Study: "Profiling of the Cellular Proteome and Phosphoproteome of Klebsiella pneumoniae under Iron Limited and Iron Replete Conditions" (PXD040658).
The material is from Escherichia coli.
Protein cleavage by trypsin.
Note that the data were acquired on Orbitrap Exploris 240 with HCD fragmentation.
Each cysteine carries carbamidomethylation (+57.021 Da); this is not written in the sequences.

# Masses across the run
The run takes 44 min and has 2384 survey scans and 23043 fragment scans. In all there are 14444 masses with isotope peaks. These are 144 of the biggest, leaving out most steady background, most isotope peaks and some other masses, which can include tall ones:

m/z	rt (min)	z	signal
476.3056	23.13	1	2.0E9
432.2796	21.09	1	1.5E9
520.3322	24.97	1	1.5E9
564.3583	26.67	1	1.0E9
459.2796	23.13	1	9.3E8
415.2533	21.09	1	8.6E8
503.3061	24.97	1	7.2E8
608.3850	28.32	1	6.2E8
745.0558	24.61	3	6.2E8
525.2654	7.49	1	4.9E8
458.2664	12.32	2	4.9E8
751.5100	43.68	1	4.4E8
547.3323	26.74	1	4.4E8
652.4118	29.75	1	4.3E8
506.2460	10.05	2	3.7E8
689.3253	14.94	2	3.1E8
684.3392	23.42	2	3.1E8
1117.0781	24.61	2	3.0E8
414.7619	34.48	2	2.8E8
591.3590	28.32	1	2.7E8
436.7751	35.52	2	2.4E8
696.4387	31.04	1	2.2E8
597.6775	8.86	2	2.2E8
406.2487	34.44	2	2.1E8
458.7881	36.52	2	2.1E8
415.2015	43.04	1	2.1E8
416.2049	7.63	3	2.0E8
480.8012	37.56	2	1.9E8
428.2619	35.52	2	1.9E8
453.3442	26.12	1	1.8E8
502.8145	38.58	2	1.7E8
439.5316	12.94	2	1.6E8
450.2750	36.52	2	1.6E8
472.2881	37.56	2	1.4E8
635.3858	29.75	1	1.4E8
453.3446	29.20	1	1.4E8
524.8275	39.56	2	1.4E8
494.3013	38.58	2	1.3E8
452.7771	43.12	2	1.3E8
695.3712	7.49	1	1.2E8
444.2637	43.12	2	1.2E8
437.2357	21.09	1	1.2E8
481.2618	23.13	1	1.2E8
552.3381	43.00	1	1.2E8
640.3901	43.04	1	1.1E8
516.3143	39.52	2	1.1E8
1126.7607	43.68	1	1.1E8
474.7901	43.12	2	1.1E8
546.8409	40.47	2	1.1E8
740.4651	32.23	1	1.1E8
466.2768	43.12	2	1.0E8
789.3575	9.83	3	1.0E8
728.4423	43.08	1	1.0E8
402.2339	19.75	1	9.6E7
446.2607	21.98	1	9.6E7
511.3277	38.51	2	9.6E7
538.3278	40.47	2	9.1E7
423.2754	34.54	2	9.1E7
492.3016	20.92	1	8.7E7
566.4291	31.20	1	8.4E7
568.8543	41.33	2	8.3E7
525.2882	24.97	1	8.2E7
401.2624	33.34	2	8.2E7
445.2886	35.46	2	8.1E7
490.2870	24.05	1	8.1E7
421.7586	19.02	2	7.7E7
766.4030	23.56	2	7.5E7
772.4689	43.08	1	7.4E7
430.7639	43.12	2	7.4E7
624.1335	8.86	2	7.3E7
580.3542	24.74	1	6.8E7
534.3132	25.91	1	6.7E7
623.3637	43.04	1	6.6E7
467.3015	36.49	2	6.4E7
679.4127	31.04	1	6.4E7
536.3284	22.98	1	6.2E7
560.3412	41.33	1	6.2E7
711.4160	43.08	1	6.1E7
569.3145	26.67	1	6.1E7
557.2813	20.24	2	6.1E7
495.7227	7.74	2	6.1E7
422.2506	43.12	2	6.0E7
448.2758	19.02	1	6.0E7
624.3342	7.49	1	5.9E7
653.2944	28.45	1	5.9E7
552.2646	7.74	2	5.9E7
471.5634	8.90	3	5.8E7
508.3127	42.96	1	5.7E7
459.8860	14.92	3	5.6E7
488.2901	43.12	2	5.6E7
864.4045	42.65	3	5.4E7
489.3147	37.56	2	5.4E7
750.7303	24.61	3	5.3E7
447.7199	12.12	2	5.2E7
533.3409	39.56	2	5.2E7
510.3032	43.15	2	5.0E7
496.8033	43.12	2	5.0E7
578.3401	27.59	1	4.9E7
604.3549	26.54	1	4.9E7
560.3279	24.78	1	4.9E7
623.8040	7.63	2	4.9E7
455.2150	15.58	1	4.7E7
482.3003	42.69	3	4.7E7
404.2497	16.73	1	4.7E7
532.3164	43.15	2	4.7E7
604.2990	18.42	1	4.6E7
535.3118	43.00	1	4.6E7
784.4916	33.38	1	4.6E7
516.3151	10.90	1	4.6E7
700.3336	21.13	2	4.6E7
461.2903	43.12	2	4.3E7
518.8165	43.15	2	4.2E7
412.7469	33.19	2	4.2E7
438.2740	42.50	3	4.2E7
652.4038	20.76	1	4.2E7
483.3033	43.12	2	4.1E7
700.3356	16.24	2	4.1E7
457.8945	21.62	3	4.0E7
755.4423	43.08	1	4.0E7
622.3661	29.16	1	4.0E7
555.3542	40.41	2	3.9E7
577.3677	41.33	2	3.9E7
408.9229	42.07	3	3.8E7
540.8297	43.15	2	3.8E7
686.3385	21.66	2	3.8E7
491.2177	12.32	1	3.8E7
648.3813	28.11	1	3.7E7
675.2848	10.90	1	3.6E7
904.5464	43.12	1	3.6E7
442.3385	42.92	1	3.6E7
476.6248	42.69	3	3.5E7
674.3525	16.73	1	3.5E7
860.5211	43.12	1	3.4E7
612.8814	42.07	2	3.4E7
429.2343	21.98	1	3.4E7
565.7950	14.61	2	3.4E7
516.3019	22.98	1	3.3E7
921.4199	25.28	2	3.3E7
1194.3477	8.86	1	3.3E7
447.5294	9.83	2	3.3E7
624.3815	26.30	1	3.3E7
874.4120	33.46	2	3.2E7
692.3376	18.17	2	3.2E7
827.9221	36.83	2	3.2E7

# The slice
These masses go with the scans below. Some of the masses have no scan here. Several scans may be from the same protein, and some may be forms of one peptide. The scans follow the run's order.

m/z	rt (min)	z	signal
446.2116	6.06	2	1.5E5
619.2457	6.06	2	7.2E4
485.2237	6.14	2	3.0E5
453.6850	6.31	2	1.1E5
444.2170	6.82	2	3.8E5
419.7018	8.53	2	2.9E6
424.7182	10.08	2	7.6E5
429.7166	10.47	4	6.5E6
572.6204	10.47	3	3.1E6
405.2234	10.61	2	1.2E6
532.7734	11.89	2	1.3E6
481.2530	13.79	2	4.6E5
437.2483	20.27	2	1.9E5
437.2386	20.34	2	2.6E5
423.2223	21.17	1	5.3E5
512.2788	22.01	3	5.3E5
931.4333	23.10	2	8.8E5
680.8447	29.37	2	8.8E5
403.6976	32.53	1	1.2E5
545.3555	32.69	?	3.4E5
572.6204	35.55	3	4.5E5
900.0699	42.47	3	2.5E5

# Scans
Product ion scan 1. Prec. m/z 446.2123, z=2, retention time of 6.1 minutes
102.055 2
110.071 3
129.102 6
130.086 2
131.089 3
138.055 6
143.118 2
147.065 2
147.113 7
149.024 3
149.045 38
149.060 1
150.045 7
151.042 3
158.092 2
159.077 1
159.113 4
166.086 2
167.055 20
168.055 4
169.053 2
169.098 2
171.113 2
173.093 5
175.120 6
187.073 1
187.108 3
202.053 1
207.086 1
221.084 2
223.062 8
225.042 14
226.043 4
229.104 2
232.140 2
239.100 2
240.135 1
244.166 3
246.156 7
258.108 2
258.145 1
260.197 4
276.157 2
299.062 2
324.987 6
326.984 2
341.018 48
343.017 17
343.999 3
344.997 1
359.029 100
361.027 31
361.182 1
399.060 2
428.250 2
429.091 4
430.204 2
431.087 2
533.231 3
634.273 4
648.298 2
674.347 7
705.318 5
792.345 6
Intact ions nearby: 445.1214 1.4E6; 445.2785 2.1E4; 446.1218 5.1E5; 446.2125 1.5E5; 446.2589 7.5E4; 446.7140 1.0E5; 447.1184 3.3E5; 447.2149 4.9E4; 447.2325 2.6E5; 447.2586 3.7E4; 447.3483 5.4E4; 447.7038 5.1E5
Fragment ions:
y_1 +R 175.120
y_2 +A 246.156
y_3 +D 361.182
y_5 +GD 533.231
y_6 +T 634.273
y_7 +A 705.318
y_8 +S 792.345
b_2 +VS 187.108
b_3 +A 258.145
y_1-NH3 158.092
b_2-H2O 169.098
b_3-H2O 240.135
a_2 159.113
Ranking: {"VSATGDDAR": "high, 90%"}
Source protein: DNA gyrase subunit B (gyrB, P0AES7, Escherichia coli)

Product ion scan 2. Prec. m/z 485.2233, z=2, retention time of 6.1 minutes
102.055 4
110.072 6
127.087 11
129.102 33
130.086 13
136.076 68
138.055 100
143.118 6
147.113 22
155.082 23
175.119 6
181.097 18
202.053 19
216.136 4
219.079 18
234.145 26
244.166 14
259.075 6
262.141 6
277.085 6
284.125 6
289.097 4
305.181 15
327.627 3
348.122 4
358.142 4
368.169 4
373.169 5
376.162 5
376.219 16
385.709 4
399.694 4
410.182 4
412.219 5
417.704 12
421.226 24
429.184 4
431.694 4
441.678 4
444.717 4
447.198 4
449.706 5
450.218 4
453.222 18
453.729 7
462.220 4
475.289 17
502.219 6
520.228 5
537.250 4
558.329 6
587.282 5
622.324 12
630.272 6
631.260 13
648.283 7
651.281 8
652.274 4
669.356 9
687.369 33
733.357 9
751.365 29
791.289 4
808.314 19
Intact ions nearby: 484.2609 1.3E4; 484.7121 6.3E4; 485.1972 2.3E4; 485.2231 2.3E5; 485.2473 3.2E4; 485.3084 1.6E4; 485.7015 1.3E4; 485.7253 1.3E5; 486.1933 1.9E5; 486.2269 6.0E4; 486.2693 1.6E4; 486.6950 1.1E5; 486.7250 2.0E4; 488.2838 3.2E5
Fragment ions:
y_1 +K 147.113
y_2 +S 234.145
y_3 +A 305.181
y_4 +A 376.219
y_5 +V 475.289
y_6 +M[Oxidation] 622.324
y_7 +E 751.365
y_8++ +M[Oxidation] 449.706
b_2 +AM[Oxidation] 219.079
b_3 +E 348.122
y_1-H2O 129.102
y_1-NH3 130.086
y_2-H2O 216.136
y_6-CH4SO 558.329
y_7-CH4SO 687.369
y_7-H2O 733.357
y_8-CH4SO++ 417.704
b_2-CH4SO 155.082
b_3-CH4SO 284.125
prec-CH4SO++ 453.222
immonium E 102.055
Ranking: {"AM[Oxidation]EM[Oxidation]VAASK": "very high, 99%"}

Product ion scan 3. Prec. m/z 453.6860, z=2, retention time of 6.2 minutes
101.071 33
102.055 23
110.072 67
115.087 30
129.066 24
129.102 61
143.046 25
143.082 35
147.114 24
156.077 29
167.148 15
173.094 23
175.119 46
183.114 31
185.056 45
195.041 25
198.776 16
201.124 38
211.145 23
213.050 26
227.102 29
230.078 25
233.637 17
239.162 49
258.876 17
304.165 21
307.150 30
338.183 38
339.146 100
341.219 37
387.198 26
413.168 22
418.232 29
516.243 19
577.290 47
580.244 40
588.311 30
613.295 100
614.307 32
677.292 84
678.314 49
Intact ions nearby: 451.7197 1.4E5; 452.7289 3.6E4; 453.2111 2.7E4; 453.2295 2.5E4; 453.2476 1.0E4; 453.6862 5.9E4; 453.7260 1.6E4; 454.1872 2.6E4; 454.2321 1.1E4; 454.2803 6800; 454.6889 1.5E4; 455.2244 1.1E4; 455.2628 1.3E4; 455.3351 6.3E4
Fragment ions:
y_1 +R 175.119
y_2 +E 304.165
y_4 +EM[Oxidation] 580.244
y_5 +P 677.292
y_5++ 339.146
b_2 +DN 230.078
y_3-CH4SO 387.198
y_4-CH4SO 516.243
y_5-CH4SO 613.295
y_5-CH4SO++ 307.150
b_2-NH3 213.050
immonium E 102.055
Ranking: {"DNPEM[Oxidation]ER": "low, 55%"}
Source protein: Phosphoribosylformylglycinamidine synthase (purL, Q8XA46, Escherichia coli), if the peptide is right

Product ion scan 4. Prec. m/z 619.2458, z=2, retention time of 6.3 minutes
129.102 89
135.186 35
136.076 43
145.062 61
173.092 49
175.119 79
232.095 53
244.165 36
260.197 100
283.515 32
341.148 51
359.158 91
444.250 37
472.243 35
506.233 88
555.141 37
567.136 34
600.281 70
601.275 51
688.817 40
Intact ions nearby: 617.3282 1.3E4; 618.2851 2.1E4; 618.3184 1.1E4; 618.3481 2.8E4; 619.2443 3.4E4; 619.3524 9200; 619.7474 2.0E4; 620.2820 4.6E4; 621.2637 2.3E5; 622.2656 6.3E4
Fragment ions: nothing assigned
Ranking: unassigned

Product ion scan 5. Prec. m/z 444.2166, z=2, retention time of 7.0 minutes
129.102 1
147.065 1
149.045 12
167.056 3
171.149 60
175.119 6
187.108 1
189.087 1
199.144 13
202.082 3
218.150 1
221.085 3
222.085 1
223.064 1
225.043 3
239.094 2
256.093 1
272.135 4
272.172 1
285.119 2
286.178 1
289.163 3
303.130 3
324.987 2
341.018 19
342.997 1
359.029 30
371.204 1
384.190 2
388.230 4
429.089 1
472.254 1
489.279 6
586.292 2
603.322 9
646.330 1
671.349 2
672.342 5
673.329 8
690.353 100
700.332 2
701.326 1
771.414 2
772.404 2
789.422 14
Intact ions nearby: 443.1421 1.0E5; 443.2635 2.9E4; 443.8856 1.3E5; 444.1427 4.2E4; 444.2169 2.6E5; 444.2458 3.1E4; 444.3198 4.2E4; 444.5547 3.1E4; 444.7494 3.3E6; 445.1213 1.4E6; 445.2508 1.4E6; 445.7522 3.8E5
Fragment ions:
y_1 +R 175.119
y_2 +P 272.172
y_4 +AE 472.254
y_7 +GAA 671.349
y_8 +T 772.404
y_3-NH3 384.190
b_3-H2O 256.093
a_2 189.087
Ranking: {"DTGAAAEPR": "high, 90%"}
Apparently also in the isolation window: VVSNTVNR [z=2] - b_2 199.144, b_3 286.178, y_2 289.163, y_3 388.230, y_4 489.279, y_5 603.322, y_6 690.353, y_7 789.422

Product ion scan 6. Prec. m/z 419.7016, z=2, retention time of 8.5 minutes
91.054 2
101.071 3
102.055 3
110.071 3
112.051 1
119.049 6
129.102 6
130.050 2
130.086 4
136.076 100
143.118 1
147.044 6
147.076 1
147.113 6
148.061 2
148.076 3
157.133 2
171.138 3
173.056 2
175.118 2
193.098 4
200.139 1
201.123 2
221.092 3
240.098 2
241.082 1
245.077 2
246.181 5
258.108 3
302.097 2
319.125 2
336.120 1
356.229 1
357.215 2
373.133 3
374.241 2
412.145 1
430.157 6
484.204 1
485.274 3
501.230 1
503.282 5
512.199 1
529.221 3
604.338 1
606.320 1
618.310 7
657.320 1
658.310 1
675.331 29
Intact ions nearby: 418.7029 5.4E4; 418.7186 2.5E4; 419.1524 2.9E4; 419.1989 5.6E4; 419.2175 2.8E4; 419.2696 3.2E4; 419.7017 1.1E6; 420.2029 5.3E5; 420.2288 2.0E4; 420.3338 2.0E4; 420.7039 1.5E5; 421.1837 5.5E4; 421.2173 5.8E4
Fragment ions:
y_1 +K 147.113
y_2 +V 246.181
y_3 +Q 374.241
y_4 +E 503.282
y_5 +D 618.310
y_6 +G 675.331
b_2 +YG 221.092
b_3 +D 336.120
y_1-H2O 129.102
y_1-NH3 130.086
y_3-H2O 356.229
y_3-NH3 357.215
y_4-H2O 485.274
y_6-H2O 657.320
y_6-NH3 658.310
a_2 193.098
GD internal 173.056
EQ-H2O internal 240.098
DE internal 245.077
EQ internal 258.108
GDE internal 302.097
DEQ internal 373.133
GDEQ internal 430.157
immonium Q 101.071
immonium E 102.055
immonium Y 136.076
Ranking: {"YGDEQVK": "very high, 99%"}

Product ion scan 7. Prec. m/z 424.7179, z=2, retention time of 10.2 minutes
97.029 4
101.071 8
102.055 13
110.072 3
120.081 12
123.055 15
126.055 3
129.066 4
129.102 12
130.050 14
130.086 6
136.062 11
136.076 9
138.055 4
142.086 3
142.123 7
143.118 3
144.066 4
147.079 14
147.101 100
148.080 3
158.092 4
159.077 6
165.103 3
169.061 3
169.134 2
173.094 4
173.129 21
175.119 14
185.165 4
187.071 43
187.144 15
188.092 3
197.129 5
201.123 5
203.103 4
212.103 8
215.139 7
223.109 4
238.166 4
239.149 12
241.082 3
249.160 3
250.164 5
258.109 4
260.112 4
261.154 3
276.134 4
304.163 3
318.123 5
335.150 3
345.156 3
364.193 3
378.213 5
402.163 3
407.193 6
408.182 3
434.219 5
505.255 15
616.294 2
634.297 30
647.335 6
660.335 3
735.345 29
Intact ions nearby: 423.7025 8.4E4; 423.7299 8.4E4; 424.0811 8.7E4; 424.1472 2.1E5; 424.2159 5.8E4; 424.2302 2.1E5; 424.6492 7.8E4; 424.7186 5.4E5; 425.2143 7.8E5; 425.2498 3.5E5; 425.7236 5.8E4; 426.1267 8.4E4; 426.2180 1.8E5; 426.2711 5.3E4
Fragment ions:
y_1 +R 175.119
y_2 +C 335.150
y_3 +V 434.219
y_4 +A 505.255
y_5 +E 634.297
y_6 +T 735.345
b_2 +IT 215.139
y_1-NH3 158.092
y_2-NH3 318.123
b_2-H2O 197.129
a_2 187.144
immonium E 102.055
Ranking: {"ITEAVCR": "very high, 99%"}
Source protein: Pyruvate kinase I (pykF, P0AD62, Escherichia coli)

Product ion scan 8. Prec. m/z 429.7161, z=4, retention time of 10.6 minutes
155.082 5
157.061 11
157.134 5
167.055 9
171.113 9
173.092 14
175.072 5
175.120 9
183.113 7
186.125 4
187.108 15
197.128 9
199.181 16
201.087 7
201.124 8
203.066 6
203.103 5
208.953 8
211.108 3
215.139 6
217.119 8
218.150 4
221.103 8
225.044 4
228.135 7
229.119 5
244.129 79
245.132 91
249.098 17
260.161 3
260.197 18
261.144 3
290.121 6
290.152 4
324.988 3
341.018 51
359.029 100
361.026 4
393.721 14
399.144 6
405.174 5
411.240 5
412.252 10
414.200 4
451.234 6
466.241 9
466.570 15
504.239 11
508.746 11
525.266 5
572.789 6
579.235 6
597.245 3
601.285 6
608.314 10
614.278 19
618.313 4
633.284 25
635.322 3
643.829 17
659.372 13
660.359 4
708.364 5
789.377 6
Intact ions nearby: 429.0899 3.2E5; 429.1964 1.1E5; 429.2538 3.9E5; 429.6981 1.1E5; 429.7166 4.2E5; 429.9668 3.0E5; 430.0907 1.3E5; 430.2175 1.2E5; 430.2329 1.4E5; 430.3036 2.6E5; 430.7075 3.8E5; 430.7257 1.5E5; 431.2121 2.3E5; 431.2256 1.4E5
Fragment ions:
y_1 +R 175.120
y_7++ 393.721
y_8++ +D 451.234
y_9++ +D 508.746
y_10++ +K 572.789
y_11++ +A 608.314
y_12++ +A 643.829
b_2 +SD 203.066
y_12-NH3++ 635.322
a_2 175.072
Ranking: {"SDVQAAKDDAARANQR": "high, 90%"}
Apparently also in the isolation window: AGVEVDDR [z=2] - b_3 228.135, y_3 405.174, y_4 504.239, y_5 633.284, y_7 789.377

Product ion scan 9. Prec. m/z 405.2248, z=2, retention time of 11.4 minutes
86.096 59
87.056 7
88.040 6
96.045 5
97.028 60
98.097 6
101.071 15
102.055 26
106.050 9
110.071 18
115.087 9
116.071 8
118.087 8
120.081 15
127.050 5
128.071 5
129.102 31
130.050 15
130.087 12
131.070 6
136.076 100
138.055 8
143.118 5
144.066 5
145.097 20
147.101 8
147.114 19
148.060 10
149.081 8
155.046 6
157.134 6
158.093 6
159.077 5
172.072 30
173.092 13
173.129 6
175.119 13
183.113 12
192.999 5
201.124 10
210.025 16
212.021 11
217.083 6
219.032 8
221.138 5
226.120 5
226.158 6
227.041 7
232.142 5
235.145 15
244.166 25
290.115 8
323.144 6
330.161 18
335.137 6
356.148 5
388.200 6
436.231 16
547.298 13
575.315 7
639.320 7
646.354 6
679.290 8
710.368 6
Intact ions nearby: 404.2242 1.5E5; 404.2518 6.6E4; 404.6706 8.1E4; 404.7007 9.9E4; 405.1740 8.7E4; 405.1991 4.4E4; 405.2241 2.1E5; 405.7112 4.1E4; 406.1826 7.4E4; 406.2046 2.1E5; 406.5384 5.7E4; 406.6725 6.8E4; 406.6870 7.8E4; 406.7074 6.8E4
Fragment ions: nothing assigned
Ranking: not identified

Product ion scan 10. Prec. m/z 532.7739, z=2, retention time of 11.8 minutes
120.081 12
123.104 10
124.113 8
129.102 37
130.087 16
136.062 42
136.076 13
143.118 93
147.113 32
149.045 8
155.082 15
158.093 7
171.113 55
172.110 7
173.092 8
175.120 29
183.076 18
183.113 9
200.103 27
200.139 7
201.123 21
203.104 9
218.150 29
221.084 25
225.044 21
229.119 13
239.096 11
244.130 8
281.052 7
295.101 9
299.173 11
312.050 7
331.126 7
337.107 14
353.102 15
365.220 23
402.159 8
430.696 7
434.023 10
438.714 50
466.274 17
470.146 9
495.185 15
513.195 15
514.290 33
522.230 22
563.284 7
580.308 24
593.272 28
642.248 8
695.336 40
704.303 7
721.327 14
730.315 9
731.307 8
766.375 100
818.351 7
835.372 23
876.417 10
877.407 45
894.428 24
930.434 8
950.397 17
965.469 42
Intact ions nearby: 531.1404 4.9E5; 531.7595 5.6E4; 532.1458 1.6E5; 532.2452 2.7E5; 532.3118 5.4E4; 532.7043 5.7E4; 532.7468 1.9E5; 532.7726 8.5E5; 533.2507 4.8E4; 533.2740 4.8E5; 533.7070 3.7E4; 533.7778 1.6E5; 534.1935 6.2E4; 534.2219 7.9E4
Fragment ions:
y_1 +K 147.113
y_2 +A 218.150
y_3 +F 365.220
y_4 +T 466.274
y_5 +N 580.308
y_6 +D 695.336
y_7 +A 766.375
y_8 +Q 894.428
y_9 +A 965.469
b_2 +VA 171.113
b_3 +Q 299.173
y_1-H2O 129.102
y_1-NH3 130.087
y_2-H2O 200.139
y_2-NH3 201.123
y_5-NH3 563.284
y_8-H2O 876.417
y_8-NH3 877.407
y_8-H2O++ 438.714
a_2 143.118
AQ-CO internal 172.110
AQ internal 200.103
DNT internal 331.126
ADNT internal 402.159
immonium F 120.081
Ranking: {"VAQADNTFAK": "very high, 99%"}

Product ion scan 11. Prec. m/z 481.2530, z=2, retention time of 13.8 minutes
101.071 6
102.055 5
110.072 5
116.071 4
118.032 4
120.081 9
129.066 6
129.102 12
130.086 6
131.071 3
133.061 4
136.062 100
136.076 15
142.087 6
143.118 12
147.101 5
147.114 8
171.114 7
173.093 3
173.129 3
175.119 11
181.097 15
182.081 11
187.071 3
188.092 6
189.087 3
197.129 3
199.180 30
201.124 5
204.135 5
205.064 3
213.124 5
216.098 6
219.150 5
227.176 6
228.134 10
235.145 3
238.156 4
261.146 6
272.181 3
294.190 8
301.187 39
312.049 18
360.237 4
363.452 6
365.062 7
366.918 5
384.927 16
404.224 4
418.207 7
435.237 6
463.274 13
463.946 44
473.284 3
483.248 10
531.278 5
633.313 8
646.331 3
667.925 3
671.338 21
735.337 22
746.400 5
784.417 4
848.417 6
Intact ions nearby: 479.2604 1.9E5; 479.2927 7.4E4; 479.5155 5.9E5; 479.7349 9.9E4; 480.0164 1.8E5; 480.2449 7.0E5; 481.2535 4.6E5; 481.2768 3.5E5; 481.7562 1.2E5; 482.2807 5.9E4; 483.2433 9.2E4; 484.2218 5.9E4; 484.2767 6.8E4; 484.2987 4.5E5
Fragment ions:
y_1 +K 147.114
y_2 +G 204.135
y_3 +P 301.187
y_5 +TE 531.278
y_7 +GM[Oxidation] 735.337
y_8 +L 848.417
b_2 +LL 227.176
y_1-H2O 129.102
y_1-NH3 130.086
y_7-CH4SO 671.338
y_8-CH4SO 784.417
a_2 199.180
immonium E 102.055
Ranking: {"LLGM[Oxidation]TEPGK": "high, 90%"}

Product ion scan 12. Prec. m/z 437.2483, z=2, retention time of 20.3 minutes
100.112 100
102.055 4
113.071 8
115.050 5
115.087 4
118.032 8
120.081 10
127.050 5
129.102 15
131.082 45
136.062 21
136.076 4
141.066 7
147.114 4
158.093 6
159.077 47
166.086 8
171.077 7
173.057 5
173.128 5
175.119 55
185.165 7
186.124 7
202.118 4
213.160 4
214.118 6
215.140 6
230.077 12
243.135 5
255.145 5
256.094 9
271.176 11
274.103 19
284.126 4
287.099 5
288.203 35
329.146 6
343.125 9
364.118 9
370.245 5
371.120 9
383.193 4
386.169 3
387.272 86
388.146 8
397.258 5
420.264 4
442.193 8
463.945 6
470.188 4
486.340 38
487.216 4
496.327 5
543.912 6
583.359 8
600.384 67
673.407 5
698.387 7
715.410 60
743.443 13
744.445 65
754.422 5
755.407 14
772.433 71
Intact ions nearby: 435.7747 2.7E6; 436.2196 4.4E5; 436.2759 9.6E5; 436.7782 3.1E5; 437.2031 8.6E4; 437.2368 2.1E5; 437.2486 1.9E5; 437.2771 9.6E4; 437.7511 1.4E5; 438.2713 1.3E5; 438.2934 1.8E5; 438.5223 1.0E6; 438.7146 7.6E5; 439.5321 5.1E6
Fragment ions:
y_1 +R 175.119
y_2 +I 288.203
y_3 +V 387.272
y_4 +V 486.340
y_5 +N 600.384
y_6 +D 715.410
y_7 +G 772.433
b_2 +TG 159.077
b_3 +D 274.103
b_4 +N 388.146
b_5 +V 487.216
y_1-NH3 158.093
y_2-NH3 271.176
y_3-NH3 370.245
y_5-NH3 583.359
y_6-NH3 698.387
y_7-H2O 754.422
y_7-NH3 755.407
b_2-H2O 141.066
b_3-H2O 256.094
b_4-NH3 371.120
b_5-NH3 470.188
a_2 131.082
GD internal 173.057
VI-CO internal 185.165
NV-CO internal 186.124
VI internal 213.160
NV internal 214.118
DN internal 230.077
GDN internal 287.099
DNV internal 329.146
GDNV internal 386.169
Ranking: {"TGDNVVIR": "high, 90%"}

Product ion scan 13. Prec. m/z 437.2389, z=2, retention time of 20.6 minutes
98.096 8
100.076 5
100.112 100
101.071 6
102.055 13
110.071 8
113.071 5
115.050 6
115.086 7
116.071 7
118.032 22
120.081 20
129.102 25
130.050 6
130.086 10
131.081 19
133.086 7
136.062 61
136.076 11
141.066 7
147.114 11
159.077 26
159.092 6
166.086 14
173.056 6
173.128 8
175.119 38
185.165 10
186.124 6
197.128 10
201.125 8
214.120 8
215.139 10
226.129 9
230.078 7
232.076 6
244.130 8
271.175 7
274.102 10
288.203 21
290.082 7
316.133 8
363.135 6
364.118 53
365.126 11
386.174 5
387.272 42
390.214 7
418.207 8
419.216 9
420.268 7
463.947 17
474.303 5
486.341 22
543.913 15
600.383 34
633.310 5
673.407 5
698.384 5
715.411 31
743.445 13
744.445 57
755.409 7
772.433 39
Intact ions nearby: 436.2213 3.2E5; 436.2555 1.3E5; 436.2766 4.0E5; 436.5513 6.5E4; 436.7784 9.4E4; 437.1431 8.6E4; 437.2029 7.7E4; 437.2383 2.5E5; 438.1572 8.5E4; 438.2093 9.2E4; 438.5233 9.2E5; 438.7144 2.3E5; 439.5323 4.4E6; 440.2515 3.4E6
The same precursor as scan 12 and at about the same time. Recurring here: scan 12's b_3, y_1, y_2, y_3, y_4, y_5, y_6 and y_7.
Fragment ions:
y_1 +R 175.119
y_2 +I 288.203
y_3 +V 387.272
y_4 +V 486.341
y_5 +N 600.383
y_6 +D 715.411
y_7 +G 772.433
b_2 +TG 159.077
b_3 +D 274.102
y_2-NH3 271.175
y_6-NH3 698.384
y_7-NH3 755.409
b_2-H2O 141.066
a_2 131.081
Ranking: {"TGDNVVIR": "high, 90%"}

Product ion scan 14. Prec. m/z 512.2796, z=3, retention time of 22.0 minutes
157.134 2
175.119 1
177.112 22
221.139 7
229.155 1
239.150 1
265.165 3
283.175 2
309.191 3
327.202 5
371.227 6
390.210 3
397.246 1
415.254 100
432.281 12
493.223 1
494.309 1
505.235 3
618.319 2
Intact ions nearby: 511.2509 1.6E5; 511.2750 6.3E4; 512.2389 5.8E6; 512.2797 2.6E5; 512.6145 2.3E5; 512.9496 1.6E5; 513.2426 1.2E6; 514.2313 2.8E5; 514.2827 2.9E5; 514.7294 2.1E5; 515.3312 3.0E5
Fragment ions:
y_1 +R 175.119
y_4 +SGA 390.210
y_5 +D 505.235
y_6 +L 618.319
a_2 157.134
Ranking: {"ALYKNVEVLDSGAR": "high, 90%"}

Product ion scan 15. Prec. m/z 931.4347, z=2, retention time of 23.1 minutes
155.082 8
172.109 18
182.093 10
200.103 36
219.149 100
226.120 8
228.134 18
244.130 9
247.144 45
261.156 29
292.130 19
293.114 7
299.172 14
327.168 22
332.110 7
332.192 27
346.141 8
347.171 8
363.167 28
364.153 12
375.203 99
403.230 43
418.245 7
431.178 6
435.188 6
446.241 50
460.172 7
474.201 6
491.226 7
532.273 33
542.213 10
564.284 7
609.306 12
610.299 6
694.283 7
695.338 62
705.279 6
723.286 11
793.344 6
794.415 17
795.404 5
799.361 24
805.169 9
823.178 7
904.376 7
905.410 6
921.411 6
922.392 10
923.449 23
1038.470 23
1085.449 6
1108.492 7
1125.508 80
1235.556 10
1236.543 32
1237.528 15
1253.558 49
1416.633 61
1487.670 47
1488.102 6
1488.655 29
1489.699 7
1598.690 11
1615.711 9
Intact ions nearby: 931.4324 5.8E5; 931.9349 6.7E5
Fragment ions:
y_2 +NK 261.156
y_3 +A 332.192
y_4 +A 403.230
y_5 +E 532.273
y_6 +Y 695.338
y_7 +V 794.415
y_8 +E 923.449
y_9 +D 1038.470
y_10 +S 1125.508
y_11 +Q 1253.558
y_12 +Y 1416.633
y_13 +A 1487.670
y_14 +Q 1615.711
b_2 +FV 247.144
b_3 +Q 375.203
b_4 +A 446.241
b_5 +Y 609.306
y_2-NH3 244.130
y_10-NH3 1108.492
y_11-H2O 1235.556
y_11-NH3 1236.543
y_14-NH3 1598.690
y_14-H2O++ 799.361
b_8-H2O 921.411
b_8-NH3 922.392
a_2 219.149
a_4 418.245
QA-CO internal 172.109
QA internal 200.103
VQ internal 228.134
YQ internal 292.130
YE internal 293.114
VQA internal 299.172
SDE internal 332.110
YEA-H2O internal 346.141
QAY internal 363.167
YEA internal 364.153
SDEV internal 431.178
YEAA internal 435.188
QAYQ internal 491.226
Ranking: {"FVQAYQSDEVYEAANK": "very high, 99%"}

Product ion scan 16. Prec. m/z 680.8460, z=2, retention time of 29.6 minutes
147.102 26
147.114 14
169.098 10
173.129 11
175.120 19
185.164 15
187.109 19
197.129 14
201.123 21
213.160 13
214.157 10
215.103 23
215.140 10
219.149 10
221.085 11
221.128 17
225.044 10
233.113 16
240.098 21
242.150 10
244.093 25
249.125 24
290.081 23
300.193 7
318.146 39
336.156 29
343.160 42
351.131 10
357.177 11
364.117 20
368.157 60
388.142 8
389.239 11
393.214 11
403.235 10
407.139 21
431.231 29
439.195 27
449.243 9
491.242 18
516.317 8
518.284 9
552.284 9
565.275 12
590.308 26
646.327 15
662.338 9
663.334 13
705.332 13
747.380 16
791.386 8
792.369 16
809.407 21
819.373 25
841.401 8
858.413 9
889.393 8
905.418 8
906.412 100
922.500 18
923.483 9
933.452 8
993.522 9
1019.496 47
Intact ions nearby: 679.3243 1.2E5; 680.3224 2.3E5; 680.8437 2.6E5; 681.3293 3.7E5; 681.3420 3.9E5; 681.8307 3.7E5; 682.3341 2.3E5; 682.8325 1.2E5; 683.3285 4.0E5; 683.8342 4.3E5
Fragment ions:
y_1 +K 147.114
y_3 +LE 389.239
y_4 +E 518.284
y_6 +QY 809.407
y_7 +L 922.500
y_8 +A 993.522
b_2 +[Gln->pyro-Glu]-QQ 240.098
b_3 +Q 368.157
b_4 +A 439.195
b_5 +L 552.284
y_5-H2O 663.334
y_6-H2O 791.386
y_6-NH3 792.369
b_3-NH3 351.131
b_6-H2O 662.338
Ranking: {"[Gln->pyro-Glu]-QQQALQYELEK": "very high, 99%"}
Source protein: Z-ring associated protein G (zapG, P0ADW5, Escherichia coli)
Apparently also in the isolation window: VDQLSNDVNAMR [z=2] - y_1 175.120, b_2 215.103, b_3 343.160, y_4 491.242, y_5 590.308, y_8 906.412, y_9 1019.496

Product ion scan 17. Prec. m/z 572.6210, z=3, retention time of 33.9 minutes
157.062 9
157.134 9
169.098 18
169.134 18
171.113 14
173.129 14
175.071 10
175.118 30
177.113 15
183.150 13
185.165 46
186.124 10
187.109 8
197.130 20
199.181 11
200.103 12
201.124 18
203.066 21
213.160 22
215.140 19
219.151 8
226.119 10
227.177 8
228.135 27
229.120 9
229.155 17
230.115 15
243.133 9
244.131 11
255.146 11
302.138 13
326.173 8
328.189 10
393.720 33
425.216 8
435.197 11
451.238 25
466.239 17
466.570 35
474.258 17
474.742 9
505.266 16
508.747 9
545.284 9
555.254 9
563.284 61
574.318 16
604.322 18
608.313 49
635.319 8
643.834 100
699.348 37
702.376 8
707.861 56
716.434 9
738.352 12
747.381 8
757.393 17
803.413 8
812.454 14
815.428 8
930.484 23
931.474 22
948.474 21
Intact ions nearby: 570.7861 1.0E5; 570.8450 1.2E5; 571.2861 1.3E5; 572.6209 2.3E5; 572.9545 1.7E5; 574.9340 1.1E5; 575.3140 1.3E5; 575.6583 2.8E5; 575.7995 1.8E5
Same neutral mass as scan 8, in a different charge state, but 23 min later. Shared peaks include that scan's b_2, y_1, y_7++, y_8++, y_9++, y_11++ and y_12++.
Fragment ions:
y_1 +R 175.118
y_7++ 393.720
y_8++ +D 451.238
y_9++ +D 508.747
y_11++ +AK 608.313
y_12++ +A 643.834
y_13++ +Q 707.861
y_14++ +V 757.393
y_14+++ 505.266
b_2 +SD 203.066
b_3 +V 302.138
y_12-NH3++ 635.319
y_13-NH3++ 699.348
a_2 175.071
Ranking: {"SDVQAAKDDAARANQR": "very high, 99%"}

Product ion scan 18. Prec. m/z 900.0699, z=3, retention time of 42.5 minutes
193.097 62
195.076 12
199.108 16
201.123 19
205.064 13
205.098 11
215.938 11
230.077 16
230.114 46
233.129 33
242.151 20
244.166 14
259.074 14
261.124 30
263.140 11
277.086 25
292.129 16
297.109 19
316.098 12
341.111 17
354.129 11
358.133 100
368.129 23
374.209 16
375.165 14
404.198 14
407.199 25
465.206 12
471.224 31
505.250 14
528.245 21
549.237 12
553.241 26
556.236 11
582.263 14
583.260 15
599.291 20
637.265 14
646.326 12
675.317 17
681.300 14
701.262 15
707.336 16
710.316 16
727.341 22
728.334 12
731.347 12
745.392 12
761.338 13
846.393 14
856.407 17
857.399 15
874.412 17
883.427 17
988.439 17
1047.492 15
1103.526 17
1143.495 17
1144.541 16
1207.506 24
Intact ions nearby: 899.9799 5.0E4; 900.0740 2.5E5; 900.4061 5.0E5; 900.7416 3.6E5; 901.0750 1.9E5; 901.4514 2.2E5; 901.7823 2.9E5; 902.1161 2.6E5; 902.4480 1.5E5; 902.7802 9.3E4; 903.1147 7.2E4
Fragment ions: nothing assigned
Ranking: not identified

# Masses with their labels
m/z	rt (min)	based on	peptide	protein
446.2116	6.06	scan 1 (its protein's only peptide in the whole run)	VSATGDDAR	gyrB (rests on one peptide)
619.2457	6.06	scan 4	no label	-
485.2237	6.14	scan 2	AM[Oxidation]EM[Oxidation]VAASK	-
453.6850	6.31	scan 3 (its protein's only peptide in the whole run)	DNPEM[Oxidation]ER (uncertain)	purL, if the peptide is right (rests on one peptide)
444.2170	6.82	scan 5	DTGAAAEPR	-
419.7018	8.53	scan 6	YGDEQVK	-
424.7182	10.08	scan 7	ITEAVCR	pykF
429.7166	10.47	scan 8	SDVQAAKDDAARANQR	-
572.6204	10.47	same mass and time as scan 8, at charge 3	SDVQAAKDDAARANQR	-
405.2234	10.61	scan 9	no label	-
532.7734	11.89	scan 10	VAQADNTFAK	-
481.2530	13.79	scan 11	LLGM[Oxidation]TEPGK	-
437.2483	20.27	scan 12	TGDNVVIR	-
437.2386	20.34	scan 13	TGDNVVIR	-
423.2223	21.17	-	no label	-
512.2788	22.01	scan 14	ALYKNVEVLDSGAR	-
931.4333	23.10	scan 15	FVQAYQSDEVYEAANK	-
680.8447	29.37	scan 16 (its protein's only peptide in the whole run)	[Gln->pyro-Glu]-QQQALQYELEK	zapG (rests on one peptide)
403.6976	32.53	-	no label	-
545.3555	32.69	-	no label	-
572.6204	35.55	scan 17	SDVQAAKDDAARANQR	-
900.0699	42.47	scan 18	no label	-